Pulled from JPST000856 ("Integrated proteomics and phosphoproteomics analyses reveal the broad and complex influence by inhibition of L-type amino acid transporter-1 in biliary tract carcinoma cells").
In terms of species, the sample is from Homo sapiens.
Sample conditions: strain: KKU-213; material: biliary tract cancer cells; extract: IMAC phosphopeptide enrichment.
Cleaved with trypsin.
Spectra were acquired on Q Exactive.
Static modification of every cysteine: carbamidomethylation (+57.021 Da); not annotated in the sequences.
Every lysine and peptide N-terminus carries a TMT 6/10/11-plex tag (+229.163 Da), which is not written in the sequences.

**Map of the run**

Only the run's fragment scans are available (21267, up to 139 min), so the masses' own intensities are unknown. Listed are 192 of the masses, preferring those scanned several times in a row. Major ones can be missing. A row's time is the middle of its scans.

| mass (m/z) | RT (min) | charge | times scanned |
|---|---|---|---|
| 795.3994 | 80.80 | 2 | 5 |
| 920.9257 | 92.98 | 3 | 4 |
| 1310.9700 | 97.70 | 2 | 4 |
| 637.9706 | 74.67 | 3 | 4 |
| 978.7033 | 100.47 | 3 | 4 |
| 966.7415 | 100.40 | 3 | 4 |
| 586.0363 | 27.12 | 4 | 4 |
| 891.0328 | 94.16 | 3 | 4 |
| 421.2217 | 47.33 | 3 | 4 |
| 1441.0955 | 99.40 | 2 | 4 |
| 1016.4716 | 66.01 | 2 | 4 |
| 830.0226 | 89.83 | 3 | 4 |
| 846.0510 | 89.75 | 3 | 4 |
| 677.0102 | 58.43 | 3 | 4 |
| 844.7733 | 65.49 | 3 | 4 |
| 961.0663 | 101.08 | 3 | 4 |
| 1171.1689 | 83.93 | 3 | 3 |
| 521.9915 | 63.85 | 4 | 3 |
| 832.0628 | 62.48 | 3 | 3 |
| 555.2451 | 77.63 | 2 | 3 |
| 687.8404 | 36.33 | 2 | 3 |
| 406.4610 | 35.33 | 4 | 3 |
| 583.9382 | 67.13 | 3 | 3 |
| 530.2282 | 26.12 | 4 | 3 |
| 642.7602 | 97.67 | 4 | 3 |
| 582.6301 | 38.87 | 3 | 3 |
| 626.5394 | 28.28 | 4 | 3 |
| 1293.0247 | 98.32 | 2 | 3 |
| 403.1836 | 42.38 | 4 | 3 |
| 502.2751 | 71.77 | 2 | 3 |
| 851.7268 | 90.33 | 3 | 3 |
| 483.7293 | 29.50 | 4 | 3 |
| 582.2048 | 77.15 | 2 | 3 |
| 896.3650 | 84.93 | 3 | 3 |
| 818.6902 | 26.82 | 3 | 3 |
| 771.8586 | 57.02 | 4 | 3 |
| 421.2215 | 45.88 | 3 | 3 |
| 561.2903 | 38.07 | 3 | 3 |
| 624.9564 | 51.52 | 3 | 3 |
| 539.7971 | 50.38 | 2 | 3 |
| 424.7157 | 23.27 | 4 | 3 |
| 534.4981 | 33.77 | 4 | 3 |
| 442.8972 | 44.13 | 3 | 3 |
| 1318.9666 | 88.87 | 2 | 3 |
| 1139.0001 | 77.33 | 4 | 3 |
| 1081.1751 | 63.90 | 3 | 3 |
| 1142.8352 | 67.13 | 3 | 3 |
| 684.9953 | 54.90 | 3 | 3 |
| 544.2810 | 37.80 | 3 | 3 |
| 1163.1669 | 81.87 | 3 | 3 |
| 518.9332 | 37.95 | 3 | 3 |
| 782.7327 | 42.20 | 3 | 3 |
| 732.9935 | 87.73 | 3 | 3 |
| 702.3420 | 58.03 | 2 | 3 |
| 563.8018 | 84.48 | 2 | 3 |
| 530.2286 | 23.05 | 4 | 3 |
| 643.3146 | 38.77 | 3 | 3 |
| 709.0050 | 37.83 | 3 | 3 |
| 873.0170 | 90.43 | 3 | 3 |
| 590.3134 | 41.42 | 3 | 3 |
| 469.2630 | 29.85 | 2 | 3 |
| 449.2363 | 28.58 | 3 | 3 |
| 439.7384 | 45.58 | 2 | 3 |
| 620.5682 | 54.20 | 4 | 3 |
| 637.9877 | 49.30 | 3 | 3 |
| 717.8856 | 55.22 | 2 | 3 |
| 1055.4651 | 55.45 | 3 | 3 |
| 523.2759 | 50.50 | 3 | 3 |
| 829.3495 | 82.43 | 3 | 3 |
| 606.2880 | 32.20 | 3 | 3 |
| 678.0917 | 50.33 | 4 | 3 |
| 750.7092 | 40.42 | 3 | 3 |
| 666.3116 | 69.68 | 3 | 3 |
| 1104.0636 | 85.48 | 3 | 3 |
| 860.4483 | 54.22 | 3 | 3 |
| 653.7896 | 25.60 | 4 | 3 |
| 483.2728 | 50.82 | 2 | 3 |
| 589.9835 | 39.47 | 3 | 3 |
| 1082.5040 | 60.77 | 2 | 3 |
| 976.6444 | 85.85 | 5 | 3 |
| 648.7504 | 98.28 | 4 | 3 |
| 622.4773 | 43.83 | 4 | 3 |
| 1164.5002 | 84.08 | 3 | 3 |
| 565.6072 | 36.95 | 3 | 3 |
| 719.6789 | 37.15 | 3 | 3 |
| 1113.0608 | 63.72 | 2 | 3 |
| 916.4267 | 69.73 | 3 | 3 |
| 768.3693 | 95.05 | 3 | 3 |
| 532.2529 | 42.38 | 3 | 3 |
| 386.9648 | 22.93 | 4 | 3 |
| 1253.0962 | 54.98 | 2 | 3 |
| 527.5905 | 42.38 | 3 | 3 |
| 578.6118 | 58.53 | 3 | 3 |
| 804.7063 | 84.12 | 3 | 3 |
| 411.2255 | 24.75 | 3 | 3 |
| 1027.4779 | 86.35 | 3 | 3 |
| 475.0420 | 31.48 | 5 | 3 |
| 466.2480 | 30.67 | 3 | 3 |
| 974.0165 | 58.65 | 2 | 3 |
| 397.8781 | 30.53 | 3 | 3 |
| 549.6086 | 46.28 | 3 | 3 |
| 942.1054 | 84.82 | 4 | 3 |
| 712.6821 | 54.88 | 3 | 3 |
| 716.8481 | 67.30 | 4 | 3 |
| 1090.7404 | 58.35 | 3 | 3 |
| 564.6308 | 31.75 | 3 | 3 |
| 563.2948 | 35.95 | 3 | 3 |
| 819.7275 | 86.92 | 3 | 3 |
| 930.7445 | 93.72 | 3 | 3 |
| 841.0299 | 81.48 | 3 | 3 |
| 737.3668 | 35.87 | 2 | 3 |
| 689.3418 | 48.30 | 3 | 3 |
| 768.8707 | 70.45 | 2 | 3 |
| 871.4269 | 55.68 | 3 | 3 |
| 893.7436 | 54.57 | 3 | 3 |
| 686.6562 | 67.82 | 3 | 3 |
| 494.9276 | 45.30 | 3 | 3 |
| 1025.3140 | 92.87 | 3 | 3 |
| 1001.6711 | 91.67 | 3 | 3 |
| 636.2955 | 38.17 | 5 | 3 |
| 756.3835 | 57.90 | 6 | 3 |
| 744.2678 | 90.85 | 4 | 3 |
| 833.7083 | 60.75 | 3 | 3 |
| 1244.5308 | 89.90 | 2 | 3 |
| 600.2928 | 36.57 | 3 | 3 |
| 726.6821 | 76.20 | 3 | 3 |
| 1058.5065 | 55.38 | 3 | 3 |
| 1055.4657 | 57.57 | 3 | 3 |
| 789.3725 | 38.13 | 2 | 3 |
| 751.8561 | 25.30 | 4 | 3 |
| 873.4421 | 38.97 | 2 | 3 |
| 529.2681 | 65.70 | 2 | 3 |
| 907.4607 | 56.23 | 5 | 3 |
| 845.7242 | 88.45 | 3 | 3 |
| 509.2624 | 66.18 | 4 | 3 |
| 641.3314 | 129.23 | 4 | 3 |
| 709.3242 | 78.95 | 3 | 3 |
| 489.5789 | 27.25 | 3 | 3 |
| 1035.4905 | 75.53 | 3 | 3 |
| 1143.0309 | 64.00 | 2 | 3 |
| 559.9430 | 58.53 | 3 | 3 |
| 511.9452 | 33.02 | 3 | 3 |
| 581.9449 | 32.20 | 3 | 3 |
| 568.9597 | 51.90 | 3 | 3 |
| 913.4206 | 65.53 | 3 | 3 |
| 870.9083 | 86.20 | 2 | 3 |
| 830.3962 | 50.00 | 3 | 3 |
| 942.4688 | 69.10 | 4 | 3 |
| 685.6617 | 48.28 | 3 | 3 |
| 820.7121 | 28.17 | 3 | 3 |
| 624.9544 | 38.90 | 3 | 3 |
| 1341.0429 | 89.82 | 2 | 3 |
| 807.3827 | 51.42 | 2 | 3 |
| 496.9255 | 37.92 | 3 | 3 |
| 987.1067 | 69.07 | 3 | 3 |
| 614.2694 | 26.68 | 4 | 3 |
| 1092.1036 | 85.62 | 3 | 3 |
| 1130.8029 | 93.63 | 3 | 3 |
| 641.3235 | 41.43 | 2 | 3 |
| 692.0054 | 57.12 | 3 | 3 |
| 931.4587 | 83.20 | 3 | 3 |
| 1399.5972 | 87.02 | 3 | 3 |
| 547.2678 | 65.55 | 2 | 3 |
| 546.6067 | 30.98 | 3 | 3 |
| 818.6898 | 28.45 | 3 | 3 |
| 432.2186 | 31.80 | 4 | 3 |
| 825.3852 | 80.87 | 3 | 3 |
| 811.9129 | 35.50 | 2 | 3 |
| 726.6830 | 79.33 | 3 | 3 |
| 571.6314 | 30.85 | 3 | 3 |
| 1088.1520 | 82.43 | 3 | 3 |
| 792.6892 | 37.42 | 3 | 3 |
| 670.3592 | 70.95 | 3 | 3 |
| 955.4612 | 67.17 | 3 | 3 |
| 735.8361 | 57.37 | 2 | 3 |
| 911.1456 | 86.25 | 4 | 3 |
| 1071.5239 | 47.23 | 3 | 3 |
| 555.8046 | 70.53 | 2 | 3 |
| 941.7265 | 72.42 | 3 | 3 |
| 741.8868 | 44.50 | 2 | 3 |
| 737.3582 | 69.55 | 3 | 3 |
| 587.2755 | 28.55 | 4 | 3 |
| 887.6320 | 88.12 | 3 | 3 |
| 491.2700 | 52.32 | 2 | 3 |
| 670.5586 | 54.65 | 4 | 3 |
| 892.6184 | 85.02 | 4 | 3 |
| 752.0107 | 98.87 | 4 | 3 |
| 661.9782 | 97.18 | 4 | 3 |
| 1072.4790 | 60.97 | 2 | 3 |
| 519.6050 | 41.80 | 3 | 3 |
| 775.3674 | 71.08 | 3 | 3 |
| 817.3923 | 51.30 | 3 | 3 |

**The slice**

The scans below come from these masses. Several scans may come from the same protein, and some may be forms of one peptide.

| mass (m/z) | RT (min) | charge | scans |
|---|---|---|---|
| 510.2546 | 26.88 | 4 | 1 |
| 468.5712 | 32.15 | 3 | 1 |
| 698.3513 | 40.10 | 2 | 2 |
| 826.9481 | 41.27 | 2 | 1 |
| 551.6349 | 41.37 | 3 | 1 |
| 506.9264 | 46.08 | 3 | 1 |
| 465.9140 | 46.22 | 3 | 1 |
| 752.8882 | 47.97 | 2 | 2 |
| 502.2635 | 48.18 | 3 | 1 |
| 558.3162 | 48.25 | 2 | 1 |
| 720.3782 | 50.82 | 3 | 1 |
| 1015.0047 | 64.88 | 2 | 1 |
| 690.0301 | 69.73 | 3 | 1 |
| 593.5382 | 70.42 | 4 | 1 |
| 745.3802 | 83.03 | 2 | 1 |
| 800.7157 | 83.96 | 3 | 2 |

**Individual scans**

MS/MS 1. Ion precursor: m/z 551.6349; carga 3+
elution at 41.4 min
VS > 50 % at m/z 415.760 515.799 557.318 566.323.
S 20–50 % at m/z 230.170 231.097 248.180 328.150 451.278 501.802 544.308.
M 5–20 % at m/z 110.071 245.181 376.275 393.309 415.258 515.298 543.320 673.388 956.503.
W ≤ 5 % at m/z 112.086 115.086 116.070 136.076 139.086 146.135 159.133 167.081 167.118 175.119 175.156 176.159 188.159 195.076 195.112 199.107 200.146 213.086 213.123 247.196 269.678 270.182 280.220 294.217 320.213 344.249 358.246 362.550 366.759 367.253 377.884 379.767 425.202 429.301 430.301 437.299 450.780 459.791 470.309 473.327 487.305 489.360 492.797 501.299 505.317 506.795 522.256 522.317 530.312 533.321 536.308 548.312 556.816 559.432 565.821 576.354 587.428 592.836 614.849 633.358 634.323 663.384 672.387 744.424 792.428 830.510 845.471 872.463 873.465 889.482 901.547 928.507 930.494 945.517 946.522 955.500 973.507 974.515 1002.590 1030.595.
Explained peaks:
- PP-CO internal, 167.118
- PP internal, 195.112
- TP internal, 199.107
- y(2)-H2O, 213.086
- cleaved tag, 230.170
- y(2), 231.097
- b(1)²⁺, 294.217
- y(3), 328.150
- b(2)²⁺, 358.246
- b(3)²⁺, 415.760
- y(4), 425.202
- b(4)²⁺, 451.278
- b(5)-H2O²⁺, 506.795
- b(5)²⁺, 515.799
- y(5), 522.256
- b(6)-H2O²⁺, 557.318
- a(1), 559.432
- b(6)²⁺, 566.323
- b(1), 587.428
- b(7)²⁺, 614.849
- b(3), 830.510
- b(4), 901.547
- a(5), 1002.590
- b(5), 1030.595
Rank 1: KQDAETPPPPD
P(correct): 0.99
From: Proline and serine-rich protein 2 (PROSER2, Q86WR7)

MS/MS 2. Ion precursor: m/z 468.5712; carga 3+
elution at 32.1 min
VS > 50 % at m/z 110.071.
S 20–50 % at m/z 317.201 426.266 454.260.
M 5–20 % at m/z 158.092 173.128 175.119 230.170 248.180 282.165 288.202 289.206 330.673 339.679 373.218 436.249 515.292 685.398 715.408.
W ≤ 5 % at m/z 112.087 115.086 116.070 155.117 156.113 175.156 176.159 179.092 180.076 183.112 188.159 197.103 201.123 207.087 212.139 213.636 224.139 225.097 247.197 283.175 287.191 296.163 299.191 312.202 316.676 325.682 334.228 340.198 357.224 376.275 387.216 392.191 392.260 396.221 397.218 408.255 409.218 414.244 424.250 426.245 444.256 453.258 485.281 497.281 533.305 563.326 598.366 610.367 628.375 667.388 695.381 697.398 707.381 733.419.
Explained peaks:
- immonium H, 110.071
- immonium R-NH3, 112.087
- y(1)-NH3, 158.092
- SL-CO internal, 173.128
- y(1), 175.119
- SL-H2O internal, 183.112
- HS-CO internal, 197.103
- SL internal, 201.123
- HS-H2O internal, 207.087
- HS internal, 225.097
- cleaved tag, 230.170
- y(2), 288.202
- a(1), 289.206
- b(3)²⁺, 296.163
- b(1), 317.201
- b(4)-H2O²⁺, 330.673
- b(4)²⁺, 339.679
- y(3)-H3PO4, 357.224
- b(5)-H2O²⁺, 387.216
- b(5)²⁺, 396.221
- HSLA internal, 409.218
- a(2), 426.266
- b(2)-H2O, 436.249
- y(4)-H3PO4, 444.256
- b(2), 454.260
- y(5)-H3PO4, 515.292
- a(3), 563.326
- y(6)-H3PO4, 628.375
- y(7)-H3PO4, 715.408
Rank 1: SHHSLASS[Phospho]LR
P(correct): 0.75
Close rivals: SHHSLAS[Phospho]SLR [0.20]
The site of the modification is ambiguous.
From: Segment polarity protein dishevelled homolog DVL-3 (DVL3, Q92997)

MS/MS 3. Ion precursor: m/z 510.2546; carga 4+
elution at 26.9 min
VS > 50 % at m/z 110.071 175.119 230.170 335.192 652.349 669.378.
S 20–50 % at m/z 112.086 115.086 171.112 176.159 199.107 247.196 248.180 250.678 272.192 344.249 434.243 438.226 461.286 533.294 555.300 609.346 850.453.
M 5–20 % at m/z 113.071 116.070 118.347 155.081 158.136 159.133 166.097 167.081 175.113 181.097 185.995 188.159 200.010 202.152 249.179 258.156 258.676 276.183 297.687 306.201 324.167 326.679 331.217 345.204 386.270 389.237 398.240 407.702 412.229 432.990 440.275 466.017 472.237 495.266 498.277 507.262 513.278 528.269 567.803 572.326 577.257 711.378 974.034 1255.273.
Explained peaks: no assignments
Rank 1: unassigned

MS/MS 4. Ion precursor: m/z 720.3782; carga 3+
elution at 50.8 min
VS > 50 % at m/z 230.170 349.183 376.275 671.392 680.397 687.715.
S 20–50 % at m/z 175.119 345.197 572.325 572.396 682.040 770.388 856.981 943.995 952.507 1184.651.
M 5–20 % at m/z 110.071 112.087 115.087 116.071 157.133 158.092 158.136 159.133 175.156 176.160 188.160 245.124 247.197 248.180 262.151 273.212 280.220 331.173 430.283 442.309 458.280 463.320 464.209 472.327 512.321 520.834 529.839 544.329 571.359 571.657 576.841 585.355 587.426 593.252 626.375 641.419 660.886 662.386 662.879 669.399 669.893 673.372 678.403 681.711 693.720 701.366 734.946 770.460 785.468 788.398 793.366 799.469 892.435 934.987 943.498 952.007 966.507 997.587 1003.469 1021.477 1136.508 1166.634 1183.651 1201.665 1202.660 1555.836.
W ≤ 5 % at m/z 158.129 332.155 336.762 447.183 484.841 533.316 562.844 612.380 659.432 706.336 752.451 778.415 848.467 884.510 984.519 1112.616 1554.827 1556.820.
Explained peaks:
- immonium R-NH3, 112.087
- y(1)-NH3, 158.092
- y(1), 175.119
- cleaved tag, 230.170
- y(2)-NH3, 245.124
- y(2), 262.151
- y(3)-H2O, 331.173
- y(3)-NH3, 332.155
- y(3), 349.183
- y(4)-NH3, 447.183
- b(4)-H3PO4²⁺, 463.320
- y(4), 464.209
- b(5)-H3PO4²⁺, 520.834
- b(6)-H3PO4²⁺, 585.355
- b(1), 587.426
- y(5), 593.252
- b(8)-H3PO4²⁺, 678.403
- prec-H3PO4³⁺, 687.715
- y(6), 706.336
- b(9)-H3PO4²⁺, 734.946
- y(7), 793.366
- b(10)-H3PO4²⁺, 799.469
- b(11)-H3PO4²⁺, 856.981
- y(8), 892.435
- y(9)-H2O, 1003.469
- y(9), 1021.477
- y(10), 1136.508
Rank 1: KIS[Phospho]RDEVSLEDSSR
P(correct): 0.99
From: Stromal interaction molecule 2 (STIM2, Q9P246)

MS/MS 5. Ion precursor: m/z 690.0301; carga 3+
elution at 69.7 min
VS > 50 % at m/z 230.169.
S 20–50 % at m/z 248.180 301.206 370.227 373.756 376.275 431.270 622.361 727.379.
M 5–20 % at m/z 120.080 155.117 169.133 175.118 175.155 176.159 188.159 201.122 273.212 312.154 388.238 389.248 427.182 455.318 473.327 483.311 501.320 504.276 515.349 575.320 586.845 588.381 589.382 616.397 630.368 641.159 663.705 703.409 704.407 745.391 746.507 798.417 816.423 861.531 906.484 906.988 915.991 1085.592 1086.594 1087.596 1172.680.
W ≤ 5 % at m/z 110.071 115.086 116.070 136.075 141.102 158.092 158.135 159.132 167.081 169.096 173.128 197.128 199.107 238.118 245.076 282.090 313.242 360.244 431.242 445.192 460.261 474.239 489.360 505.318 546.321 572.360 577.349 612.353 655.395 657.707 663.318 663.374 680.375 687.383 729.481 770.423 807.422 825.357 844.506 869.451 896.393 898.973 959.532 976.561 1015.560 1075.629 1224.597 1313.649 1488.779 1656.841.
Explained peaks:
- cleaved tag, 230.169
- a(1), 273.212
- b(1), 301.206
- PVD internal, 312.154
- b(2)-H3PO4, 370.227
- y(4)²⁺, 373.756
- y(1), 376.275
- PVDD internal, 427.182
- y(5)²⁺, 431.270
- DDLT internal, 445.192
- b(3)-H3PO4, 483.311
- y(2)-NH3, 515.349
- y(8)²⁺, 586.845
- b(4)-H3PO4, 612.353
- y(3)-NH3, 616.397
- y(9)²⁺, 622.361
- b(5)-H3PO4, 727.379
- y(4)-NH3, 729.481
- y(4), 746.507
- b(6)-H3PO4, 798.417
- b(5), 825.357
- y(5)-NH3, 844.506
- y(5), 861.531
- b(6), 896.393
- y(6)-NH3, 959.532
- y(6), 976.561
- y(7), 1075.629
- y(8), 1172.680
- b(10)-H3PO4, 1224.597
Rank 1: AS[Phospho]LEDAPVDDLTRK
P(correct): 0.99
From: Zinc finger CCCH-type antiviral protein 1 (ZC3HAV1, Q7Z2W4)

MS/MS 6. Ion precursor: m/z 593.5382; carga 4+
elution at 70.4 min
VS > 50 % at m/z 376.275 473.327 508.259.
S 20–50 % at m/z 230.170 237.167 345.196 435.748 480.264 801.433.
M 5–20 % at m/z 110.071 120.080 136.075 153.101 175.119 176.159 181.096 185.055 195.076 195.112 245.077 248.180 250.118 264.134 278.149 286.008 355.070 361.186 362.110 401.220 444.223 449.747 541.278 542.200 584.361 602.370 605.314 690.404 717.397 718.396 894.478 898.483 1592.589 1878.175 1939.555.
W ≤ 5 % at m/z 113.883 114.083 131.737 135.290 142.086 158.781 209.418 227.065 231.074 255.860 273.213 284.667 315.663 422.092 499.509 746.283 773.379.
Explained peaks:
- immonium Y, 136.075
- PP internal, 195.112
- DE-H2O internal, 227.065
- cleaved tag, 230.170
- y(2)²⁺, 237.167
- DE internal, 245.077
- b(1), 345.196
- PPS[Phospho] internal, 362.110
- y(1), 376.275
- y(2), 473.327
- a(2), 480.264
- b(2), 508.259
- y(3)-H2O, 584.361
- y(3), 602.370
- b(3), 605.314
- a(4), 690.404
- y(4), 717.397
- b(4), 718.396
- b(5)-H3PO4, 801.433
- b(6)-H3PO4, 898.483
Rank 1: DYPLT[Phospho]PPPS[Phospho]PTVDEPK
P(correct): 0.85
Close rivals: DYPLT[Phospho]PPPSPT[Phospho]VDEPK [0.15]
The site of the modification is ambiguous.
From: Intermembrane lipid transfer protein VPS13D (VPS13D, Q5THJ4)

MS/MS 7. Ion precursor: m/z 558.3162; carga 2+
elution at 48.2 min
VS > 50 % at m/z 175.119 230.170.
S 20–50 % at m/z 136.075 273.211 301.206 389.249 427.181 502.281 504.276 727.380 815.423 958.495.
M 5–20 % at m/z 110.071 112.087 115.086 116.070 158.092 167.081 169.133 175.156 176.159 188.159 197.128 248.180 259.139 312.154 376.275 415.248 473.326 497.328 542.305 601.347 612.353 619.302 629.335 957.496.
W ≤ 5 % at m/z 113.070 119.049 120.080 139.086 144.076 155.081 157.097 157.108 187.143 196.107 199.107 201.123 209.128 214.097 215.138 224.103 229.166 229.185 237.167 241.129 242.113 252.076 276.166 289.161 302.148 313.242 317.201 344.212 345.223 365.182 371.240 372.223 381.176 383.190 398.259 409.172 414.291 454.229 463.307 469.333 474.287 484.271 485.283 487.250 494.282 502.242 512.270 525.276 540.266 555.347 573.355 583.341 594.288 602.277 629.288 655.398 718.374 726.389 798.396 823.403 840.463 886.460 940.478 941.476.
Explained peaks:
- immonium R-NH3, 112.087
- y(1)-H2O, 157.108
- y(1)-NH3, 158.092
- PV-CO internal, 169.133
- y(1), 175.119
- LT-CO internal, 187.143
- PV internal, 197.128
- LT internal, 215.138
- cleaved tag, 230.170
- y(2)-NH3, 259.139
- a(1), 273.211
- y(2), 276.166
- b(1), 301.206
- PVD internal, 312.154
- y(3)-H2O, 371.240
- y(3)-NH3, 372.223
- y(3), 389.249
- b(2), 398.259
- PVDD internal, 427.181
- a(3), 469.333
- y(4)-NH3, 487.250
- b(3), 497.328
- y(4), 504.276
- PVDDL internal, 540.266
- y(5)-NH3, 602.277
- b(4), 612.353
- y(5), 619.302
- y(6), 718.374
- b(5), 727.380
- y(7)-NH3, 798.396
- y(7), 815.423
- b(6), 840.463
Rank 1: APVDDLTR
P(correct): 0.99
From: Zinc finger CCCH-type antiviral protein 1 (ZC3HAV1, Q7Z2W4)

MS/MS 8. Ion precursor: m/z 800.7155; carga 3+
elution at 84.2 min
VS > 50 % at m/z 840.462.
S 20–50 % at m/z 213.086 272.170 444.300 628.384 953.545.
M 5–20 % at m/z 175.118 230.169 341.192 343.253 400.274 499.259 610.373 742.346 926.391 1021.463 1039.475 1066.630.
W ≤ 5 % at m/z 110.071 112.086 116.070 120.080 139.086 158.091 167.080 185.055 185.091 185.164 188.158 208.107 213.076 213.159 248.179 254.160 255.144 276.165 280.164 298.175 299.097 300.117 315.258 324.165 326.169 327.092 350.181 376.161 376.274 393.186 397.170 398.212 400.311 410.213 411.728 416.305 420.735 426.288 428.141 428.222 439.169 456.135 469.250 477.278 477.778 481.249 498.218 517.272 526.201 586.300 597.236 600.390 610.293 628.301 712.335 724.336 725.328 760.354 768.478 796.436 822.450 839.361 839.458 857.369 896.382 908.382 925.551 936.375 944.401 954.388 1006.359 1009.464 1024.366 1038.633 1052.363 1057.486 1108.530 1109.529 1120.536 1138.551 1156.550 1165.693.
Explained peaks:
- immonium R-NH3, 112.086
- y(1)-NH3, 158.091
- PS-H2O internal, 167.080
- y(1), 175.118
- PS internal, 185.091
- IV-CO internal, 185.164
- PD internal, 213.086
- IV internal, 213.159
- cleaved tag, 230.169
- y(2)-H2O, 254.160
- y(2)-NH3, 255.144
- y(2), 272.170
- SPD internal, 300.117
- a(1), 315.258
- PDI internal, 326.169
- y(3)-H3PO4, 341.192
- b(1), 343.253
- PSPD internal, 397.170
- a(2), 416.305
- b(2)-H2O, 426.288
- y(4)-H3PO4, 428.222
- y(3), 439.169
- b(2), 444.300
- y(5)-H3PO4, 499.259
- y(4), 526.201
- y(5), 597.236
- a(4), 600.390
- b(4)-H2O, 610.373
- y(6)-H3PO4, 628.301
- b(4), 628.384
- y(7)-H3PO4, 742.346
- b(6)-H2O, 822.450
- b(6), 840.462
- y(8)-H3PO4, 857.369
- a(7), 925.551
- b(7), 953.545
- y(9)-H3PO4, 1024.366
- a(8), 1038.633
- b(8), 1066.630
- b(9), 1165.693
Rank 1: LTPSPDIIVLS[Phospho]DNEASS[Phospho]PR
P(correct): 0.99
From: Transcriptional repressor p66-beta (GATAD2B, Q8WXI9)

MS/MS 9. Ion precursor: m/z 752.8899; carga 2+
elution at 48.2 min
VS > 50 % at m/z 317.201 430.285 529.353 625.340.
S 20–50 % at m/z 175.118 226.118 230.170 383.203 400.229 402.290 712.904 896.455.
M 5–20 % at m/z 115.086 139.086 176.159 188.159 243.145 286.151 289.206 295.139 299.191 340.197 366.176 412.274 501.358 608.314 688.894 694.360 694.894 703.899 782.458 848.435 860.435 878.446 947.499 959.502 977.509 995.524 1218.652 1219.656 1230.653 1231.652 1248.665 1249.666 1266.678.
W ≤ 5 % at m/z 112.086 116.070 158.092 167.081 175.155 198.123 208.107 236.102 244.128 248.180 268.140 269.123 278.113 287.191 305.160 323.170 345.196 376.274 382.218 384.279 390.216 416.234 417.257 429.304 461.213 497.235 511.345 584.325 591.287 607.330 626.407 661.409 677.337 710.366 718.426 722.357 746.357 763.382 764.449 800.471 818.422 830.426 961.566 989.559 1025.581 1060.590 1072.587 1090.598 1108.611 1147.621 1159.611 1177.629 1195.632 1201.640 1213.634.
Explained peaks:
- immonium R-NH3, 112.086
- y(1)-NH3, 158.092
- y(1), 175.118
- PQ-CO internal, 198.123
- PQ internal, 226.118
- cleaved tag, 230.170
- y(2)-NH3, 286.151
- a(1), 289.206
- b(1), 317.201
- PQP internal, 323.170
- y(3)-H2O, 382.218
- y(3)-NH3, 383.203
- y(3), 400.229
- a(2), 402.290
- b(2)-H2O, 412.274
- b(2), 430.285
- a(3), 501.358
- b(3)-H2O, 511.345
- b(3), 529.353
- y(5)-NH3, 608.314
- y(5), 625.340
- b(4), 626.407
- y(6)-H3PO4, 694.360
- prec-H3PO4²⁺, 703.899
- b(6)-H3PO4, 782.458
- y(8)-H3PO4, 878.446
- y(10)-H3PO4, 1090.598
Rank 1: SIVPSS[Phospho]PQPQR
P(correct): 0.95
From: Stromal interaction molecule 2 (STIM2, Q9P246)

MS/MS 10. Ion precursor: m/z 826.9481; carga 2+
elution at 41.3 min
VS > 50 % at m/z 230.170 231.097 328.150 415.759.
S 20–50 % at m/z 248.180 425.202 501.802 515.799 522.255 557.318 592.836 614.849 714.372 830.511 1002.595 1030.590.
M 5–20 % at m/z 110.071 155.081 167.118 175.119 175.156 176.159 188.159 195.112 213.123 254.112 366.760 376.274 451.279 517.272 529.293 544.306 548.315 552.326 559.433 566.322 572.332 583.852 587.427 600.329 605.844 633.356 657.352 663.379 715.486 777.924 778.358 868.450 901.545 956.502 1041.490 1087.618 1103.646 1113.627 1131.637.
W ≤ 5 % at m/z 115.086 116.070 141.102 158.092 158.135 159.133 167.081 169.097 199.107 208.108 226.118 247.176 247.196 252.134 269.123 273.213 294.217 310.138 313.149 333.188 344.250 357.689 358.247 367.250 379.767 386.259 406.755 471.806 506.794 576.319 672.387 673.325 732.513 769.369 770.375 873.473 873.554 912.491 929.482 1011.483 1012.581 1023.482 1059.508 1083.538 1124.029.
The same neutral mass as scan 1, at another charge and at about the same time. The peaks in common include scan 1's b(5), b(5)²⁺, b(6)²⁺, b(7)²⁺, y(2), y(3), y(4) and y(5).
Explained peaks:
- PP-CO internal, 167.118
- PP internal, 195.112
- TP internal, 199.107
- cleaved tag, 230.170
- y(2), 231.097
- y(3)-H2O, 310.138
- y(3), 328.150
- y(4), 425.202
- b(5)-H2O²⁺, 506.794
- b(5)²⁺, 515.799
- y(5), 522.255
- b(6)-H2O²⁺, 557.318
- a(1), 559.433
- b(6)²⁺, 566.322
- b(1), 587.427
- b(7)-H2O²⁺, 605.844
- b(7)²⁺, 614.849
- b(8)²⁺, 663.379
- b(2), 715.486
- b(3), 830.511
- a(4), 873.554
- b(4), 901.545
- a(5), 1002.595
- b(5)-H2O, 1012.581
- b(5), 1030.590
- a(6), 1103.646
- b(6)-H2O, 1113.627
- b(6), 1131.637
Rank 1: KQDAETPPPPD
P(correct): 0.99
From: Proline and serine-rich protein 2 (PROSER2, Q86WR7)

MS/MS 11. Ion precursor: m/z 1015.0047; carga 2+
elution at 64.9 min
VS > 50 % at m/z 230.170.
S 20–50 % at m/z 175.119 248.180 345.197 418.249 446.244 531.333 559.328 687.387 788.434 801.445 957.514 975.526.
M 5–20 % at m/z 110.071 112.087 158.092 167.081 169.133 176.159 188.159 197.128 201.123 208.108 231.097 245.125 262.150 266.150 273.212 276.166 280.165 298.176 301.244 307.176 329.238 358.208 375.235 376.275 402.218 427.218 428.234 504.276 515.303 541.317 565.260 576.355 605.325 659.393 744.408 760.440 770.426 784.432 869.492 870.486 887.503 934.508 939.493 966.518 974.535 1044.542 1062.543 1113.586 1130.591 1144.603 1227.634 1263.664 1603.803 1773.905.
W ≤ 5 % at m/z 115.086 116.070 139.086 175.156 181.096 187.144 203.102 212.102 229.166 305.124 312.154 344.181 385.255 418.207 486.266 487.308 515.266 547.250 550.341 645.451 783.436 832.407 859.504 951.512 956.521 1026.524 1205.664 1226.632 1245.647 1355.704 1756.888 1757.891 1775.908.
Explained peaks:
- immonium R-NH3, 112.087
- y(1)-NH3, 158.092
- PV-CO internal, 169.133
- y(1), 175.119
- PV internal, 197.128
- TV internal, 201.123
- TE-CO internal, 203.102
- cleaved tag, 230.170
- TE internal, 231.097
- y(2)-NH3, 245.125
- y(2), 262.150
- PVT-H2O internal, 280.165
- PVT internal, 298.176
- TEI internal, 344.181
- b(1), 345.197
- y(3)-NH3, 358.208
- y(3), 375.235
- a(2), 418.249
- PVTE internal, 427.218
- b(2)-H2O, 428.234
- b(2), 446.244
- y(4)-H2O, 486.266
- y(4), 504.276
- a(3), 531.333
- b(3)-H2O, 541.317
- b(3), 559.328
- y(5), 605.325
- a(4), 659.393
- b(4), 687.387
- a(5), 760.440
- b(5)-H2O, 770.426
- y(7)-H2O, 783.436
- b(5), 788.434
- y(7), 801.445
- a(6), 859.504
- b(6)-H2O, 869.492
- b(6), 887.503
- b(7)-H2O, 956.521
- b(7)-NH3, 957.514
- b(7), 974.535
- b(8)-NH3, 1044.542
- b(9)-H3PO4, 1130.591
- b(10)-H3PO4, 1227.634
Rank 1: DTLQTVSSS[Phospho]PVTEISR
P(correct): 0.90
Close rivals: DTLQTVSS[Phospho]SPVTEISR [0.05]
The site of the modification is ambiguous.
From: Ligand-dependent nuclear receptor-interacting factor 1 (LRIF1, Q5T3J3)

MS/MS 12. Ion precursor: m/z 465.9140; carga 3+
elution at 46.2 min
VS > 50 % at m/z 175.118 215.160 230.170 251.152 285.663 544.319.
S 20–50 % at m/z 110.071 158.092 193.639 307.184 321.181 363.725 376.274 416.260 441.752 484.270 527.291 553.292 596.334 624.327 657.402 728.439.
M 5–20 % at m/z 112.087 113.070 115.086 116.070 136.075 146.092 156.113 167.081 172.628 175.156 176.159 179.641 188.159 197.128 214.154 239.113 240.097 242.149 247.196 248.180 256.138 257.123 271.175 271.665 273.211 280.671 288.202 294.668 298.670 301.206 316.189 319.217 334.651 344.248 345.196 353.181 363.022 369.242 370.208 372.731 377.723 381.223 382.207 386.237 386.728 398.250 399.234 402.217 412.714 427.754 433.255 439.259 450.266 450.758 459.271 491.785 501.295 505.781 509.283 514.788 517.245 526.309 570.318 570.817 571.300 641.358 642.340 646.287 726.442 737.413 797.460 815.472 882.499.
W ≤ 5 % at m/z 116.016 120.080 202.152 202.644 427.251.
Explained peaks:
- immonium R-NH3, 112.087
- y(1)-NH3, 158.092
- y(1), 175.118
- b(1)²⁺, 193.639
- cleaved tag, 230.170
- b(2)-H2O²⁺, 242.149
- b(2)²⁺, 251.152
- QQ internal, 257.123
- y(2)-NH3, 271.175
- b(3)-H3PO4²⁺, 285.663
- y(2), 288.202
- b(4)-H3PO4²⁺, 321.181
- b(3)²⁺, 334.651
- LQQ internal, 370.208
- b(5)-H3PO4²⁺, 377.723
- y(3)-H2O, 398.250
- y(3)-NH3, 399.234
- y(3), 416.260
- prec-H3PO4³⁺, 433.255
- b(6)-H3PO4²⁺, 441.752
- b(2)-NH3, 484.270
- b(2), 501.295
- b(7)-H3PO4²⁺, 505.781
- y(4)-H2O, 526.309
- y(4)-NH3, 527.291
- y(4), 544.319
- b(3)-H3PO4, 570.318
- b(4)-H3PO4, 641.358
- y(5), 657.402
- y(6), 728.439
- y(7)-H3PO4, 797.460
- b(6)-H3PO4, 882.499
Rank 1: RDS[Phospho]ALQQLR
P(correct): 0.99
From: Centrosomal protein of 85 kDa (CEP85, Q6P2H3)

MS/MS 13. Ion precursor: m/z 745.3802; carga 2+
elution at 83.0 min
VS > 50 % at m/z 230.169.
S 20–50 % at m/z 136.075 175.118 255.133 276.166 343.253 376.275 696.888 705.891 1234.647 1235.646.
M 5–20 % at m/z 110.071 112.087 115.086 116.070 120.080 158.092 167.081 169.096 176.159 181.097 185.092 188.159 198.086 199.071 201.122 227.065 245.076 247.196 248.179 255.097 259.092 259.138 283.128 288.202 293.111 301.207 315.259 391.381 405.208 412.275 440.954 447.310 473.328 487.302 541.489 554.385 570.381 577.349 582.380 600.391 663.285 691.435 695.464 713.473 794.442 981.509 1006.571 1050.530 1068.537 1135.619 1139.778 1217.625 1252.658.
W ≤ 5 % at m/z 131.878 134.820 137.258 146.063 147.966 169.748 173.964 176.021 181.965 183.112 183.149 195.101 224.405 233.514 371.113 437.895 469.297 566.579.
Explained peaks:
- immonium R-NH3, 112.087
- immonium Y, 136.075
- y(1)-NH3, 158.092
- y(1), 175.118
- cleaved tag, 230.169
- y(2)-NH3, 259.138
- y(2), 276.166
- a(1), 315.259
- b(1), 343.253
- y(3), 405.208
- b(2)-H3PO4, 412.275
- b(3)-H3PO4, 469.297
- b(4)-H3PO4, 582.380
- b(5)-H3PO4, 695.464
Rank 1: IS[Phospho]GLIYEETR
P(correct): 0.90
Close rivals: ISGLIY[Phospho]EETR [0.10]
The site of the modification is ambiguous.
From: Histone H4 (H4C1, P62805)

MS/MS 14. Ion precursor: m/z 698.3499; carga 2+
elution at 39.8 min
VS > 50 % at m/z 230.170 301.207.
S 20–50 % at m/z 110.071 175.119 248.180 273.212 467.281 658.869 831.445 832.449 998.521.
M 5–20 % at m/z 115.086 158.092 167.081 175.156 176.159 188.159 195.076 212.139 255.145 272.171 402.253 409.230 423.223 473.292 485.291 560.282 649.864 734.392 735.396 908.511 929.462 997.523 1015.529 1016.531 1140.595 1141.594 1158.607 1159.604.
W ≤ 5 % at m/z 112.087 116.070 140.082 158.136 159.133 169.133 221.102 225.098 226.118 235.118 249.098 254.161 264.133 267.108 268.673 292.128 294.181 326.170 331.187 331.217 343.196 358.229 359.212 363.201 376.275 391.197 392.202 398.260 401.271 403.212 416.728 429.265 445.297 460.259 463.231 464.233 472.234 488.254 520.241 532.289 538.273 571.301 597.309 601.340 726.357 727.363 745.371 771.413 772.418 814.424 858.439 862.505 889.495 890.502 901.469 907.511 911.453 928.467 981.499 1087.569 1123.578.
Explained peaks:
- immonium H, 110.071
- immonium R-NH3, 112.087
- y(1)-NH3, 158.092
- y(1), 175.119
- cleaved tag, 230.170
- y(2)-H2O, 254.161
- y(2)-NH3, 255.145
- y(2), 272.171
- a(1), 273.212
- PPV internal, 294.181
- b(1), 301.207
- PVE internal, 326.170
- y(3)-NH3, 392.202
- b(2), 398.260
- y(3), 409.230
- PPVE internal, 423.223
- PVEH internal, 463.231
- b(3)-H3PO4, 467.281
- y(4), 538.273
- PPVEH internal, 560.282
- y(6), 734.392
- y(7)-NH3, 814.424
- y(7), 831.445
- b(6), 858.439
- b(7)-H3PO4, 889.495
- y(9)-H3PO4, 997.523
Rank 1: APS[Phospho]PPVEHPR
P(correct): 0.99
From: Proline and serine-rich protein 2 (PROSER2, Q86WR7)

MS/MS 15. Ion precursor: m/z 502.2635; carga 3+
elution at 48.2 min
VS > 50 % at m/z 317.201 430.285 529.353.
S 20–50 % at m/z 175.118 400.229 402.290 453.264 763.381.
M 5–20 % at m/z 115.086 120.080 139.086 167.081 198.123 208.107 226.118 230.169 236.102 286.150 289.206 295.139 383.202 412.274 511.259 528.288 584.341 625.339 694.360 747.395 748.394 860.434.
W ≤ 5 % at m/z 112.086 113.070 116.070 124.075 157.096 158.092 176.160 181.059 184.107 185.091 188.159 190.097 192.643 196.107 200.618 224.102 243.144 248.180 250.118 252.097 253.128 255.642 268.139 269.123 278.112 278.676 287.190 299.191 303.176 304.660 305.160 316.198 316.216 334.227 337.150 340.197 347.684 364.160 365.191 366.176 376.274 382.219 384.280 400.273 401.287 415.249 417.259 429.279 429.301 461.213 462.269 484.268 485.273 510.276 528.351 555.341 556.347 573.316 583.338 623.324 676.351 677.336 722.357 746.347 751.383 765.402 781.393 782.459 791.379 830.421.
The same neutral mass as scan 9, in a different charge state and at about the same time. Recurring here: that scan's b(1), b(2), b(3), y(1), y(3) and y(5).
Explained peaks:
- immonium R-NH3, 112.086
- PS-CO internal, 157.096
- y(1)-NH3, 158.092
- PS-H2O internal, 167.081
- y(1), 175.118
- PS internal, 185.091
- PQ-CO internal, 198.123
- y(3)²⁺, 200.618
- PQ internal, 226.118
- cleaved tag, 230.169
- y(2)-NH3, 286.150
- a(1), 289.206
- y(2), 303.176
- y(5)-NH3²⁺, 304.660
- b(1), 317.201
- y(6)-H3PO4²⁺, 347.684
- y(3)-H2O, 382.219
- y(3)-NH3, 383.202
- y(3), 400.229
- a(2), 402.290
- b(2)-H2O, 412.274
- b(2), 430.285
- y(4)-H2O, 510.276
- y(4)-NH3, 511.259
- y(4), 528.288
- b(3), 529.353
- y(5), 625.339
- y(6)-H3PO4, 694.360
- y(7)-H3PO4, 781.393
- b(6)-H3PO4, 782.459
Rank 1: SIVPSS[Phospho]PQPQR
P(correct): 0.95
From: Stromal interaction molecule 2 (STIM2, Q9P246)

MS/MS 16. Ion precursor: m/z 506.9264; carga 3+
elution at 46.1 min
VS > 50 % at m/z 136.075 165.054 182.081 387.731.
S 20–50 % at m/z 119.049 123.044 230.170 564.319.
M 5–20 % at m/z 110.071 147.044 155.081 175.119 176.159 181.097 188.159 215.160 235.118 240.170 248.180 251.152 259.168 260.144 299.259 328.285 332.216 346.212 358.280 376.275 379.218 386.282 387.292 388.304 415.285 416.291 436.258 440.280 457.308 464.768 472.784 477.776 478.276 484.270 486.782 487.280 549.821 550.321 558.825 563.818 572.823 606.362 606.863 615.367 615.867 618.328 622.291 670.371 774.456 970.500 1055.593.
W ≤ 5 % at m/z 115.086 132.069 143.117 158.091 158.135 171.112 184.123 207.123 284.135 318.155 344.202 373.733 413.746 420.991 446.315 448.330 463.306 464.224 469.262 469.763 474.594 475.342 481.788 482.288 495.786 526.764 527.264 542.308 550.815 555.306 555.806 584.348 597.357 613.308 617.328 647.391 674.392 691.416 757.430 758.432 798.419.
Explained peaks: no assignments
Rank 1: unknown

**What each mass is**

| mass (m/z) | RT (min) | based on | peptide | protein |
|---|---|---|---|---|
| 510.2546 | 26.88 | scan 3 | unknown | - |
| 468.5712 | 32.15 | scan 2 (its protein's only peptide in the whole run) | SHHSLASS[Phospho]LR (site uncertain) | DVL3 (rests on one peptide) |
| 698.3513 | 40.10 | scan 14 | APS[Phospho]PPVEHPR | PROSER2 |
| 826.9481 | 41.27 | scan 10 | KQDAETPPPPD | PROSER2 |
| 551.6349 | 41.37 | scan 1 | KQDAETPPPPD | PROSER2 |
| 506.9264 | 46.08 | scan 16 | unknown | - |
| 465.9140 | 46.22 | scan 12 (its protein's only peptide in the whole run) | RDS[Phospho]ALQQLR | CEP85 (rests on one peptide) |
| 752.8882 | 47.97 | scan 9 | SIVPSS[Phospho]PQPQR | STIM2 |
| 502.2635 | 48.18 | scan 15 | SIVPSS[Phospho]PQPQR | STIM2 |
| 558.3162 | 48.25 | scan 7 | APVDDLTR | ZC3HAV1 |
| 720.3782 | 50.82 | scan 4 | KIS[Phospho]RDEVSLEDSSR | STIM2 |
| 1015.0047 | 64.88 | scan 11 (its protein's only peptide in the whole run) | DTLQTVSSS[Phospho]PVTEISR (site uncertain) | LRIF1 (rests on one peptide) |
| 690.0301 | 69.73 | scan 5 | AS[Phospho]LEDAPVDDLTRK | ZC3HAV1 |
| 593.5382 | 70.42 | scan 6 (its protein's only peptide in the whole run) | DYPLT[Phospho]PPPS[Phospho]PTVDEPK (site uncertain) | VPS13D (rests on one peptide) |
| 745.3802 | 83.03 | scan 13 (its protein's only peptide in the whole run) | IS[Phospho]GLIYEETR (site uncertain) | H4C1 (rests on one peptide) |
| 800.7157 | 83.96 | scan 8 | LTPSPDIIVLS[Phospho]DNEASS[Phospho]PR | GATAD2B |

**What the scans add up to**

- Scans 1, 10 and 14: 2 peptides of Proline and serine-rich protein 2 (PROSER2, Q86WR7). These scans cover residues 141-151 and 177-186 of its 435 residues.
- Scans 4, 9 and 15: 2 peptides of Stromal interaction molecule 2 (STIM2, Q9P246). These scans cover residues 518-528 and 624-637 of its 746 residues.
- Scans 5 and 7: 2 peptides of Zinc finger CCCH-type antiviral protein 1 (ZC3HAV1, Q7Z2W4). These scans cover residues 283-296 of its 902 residues.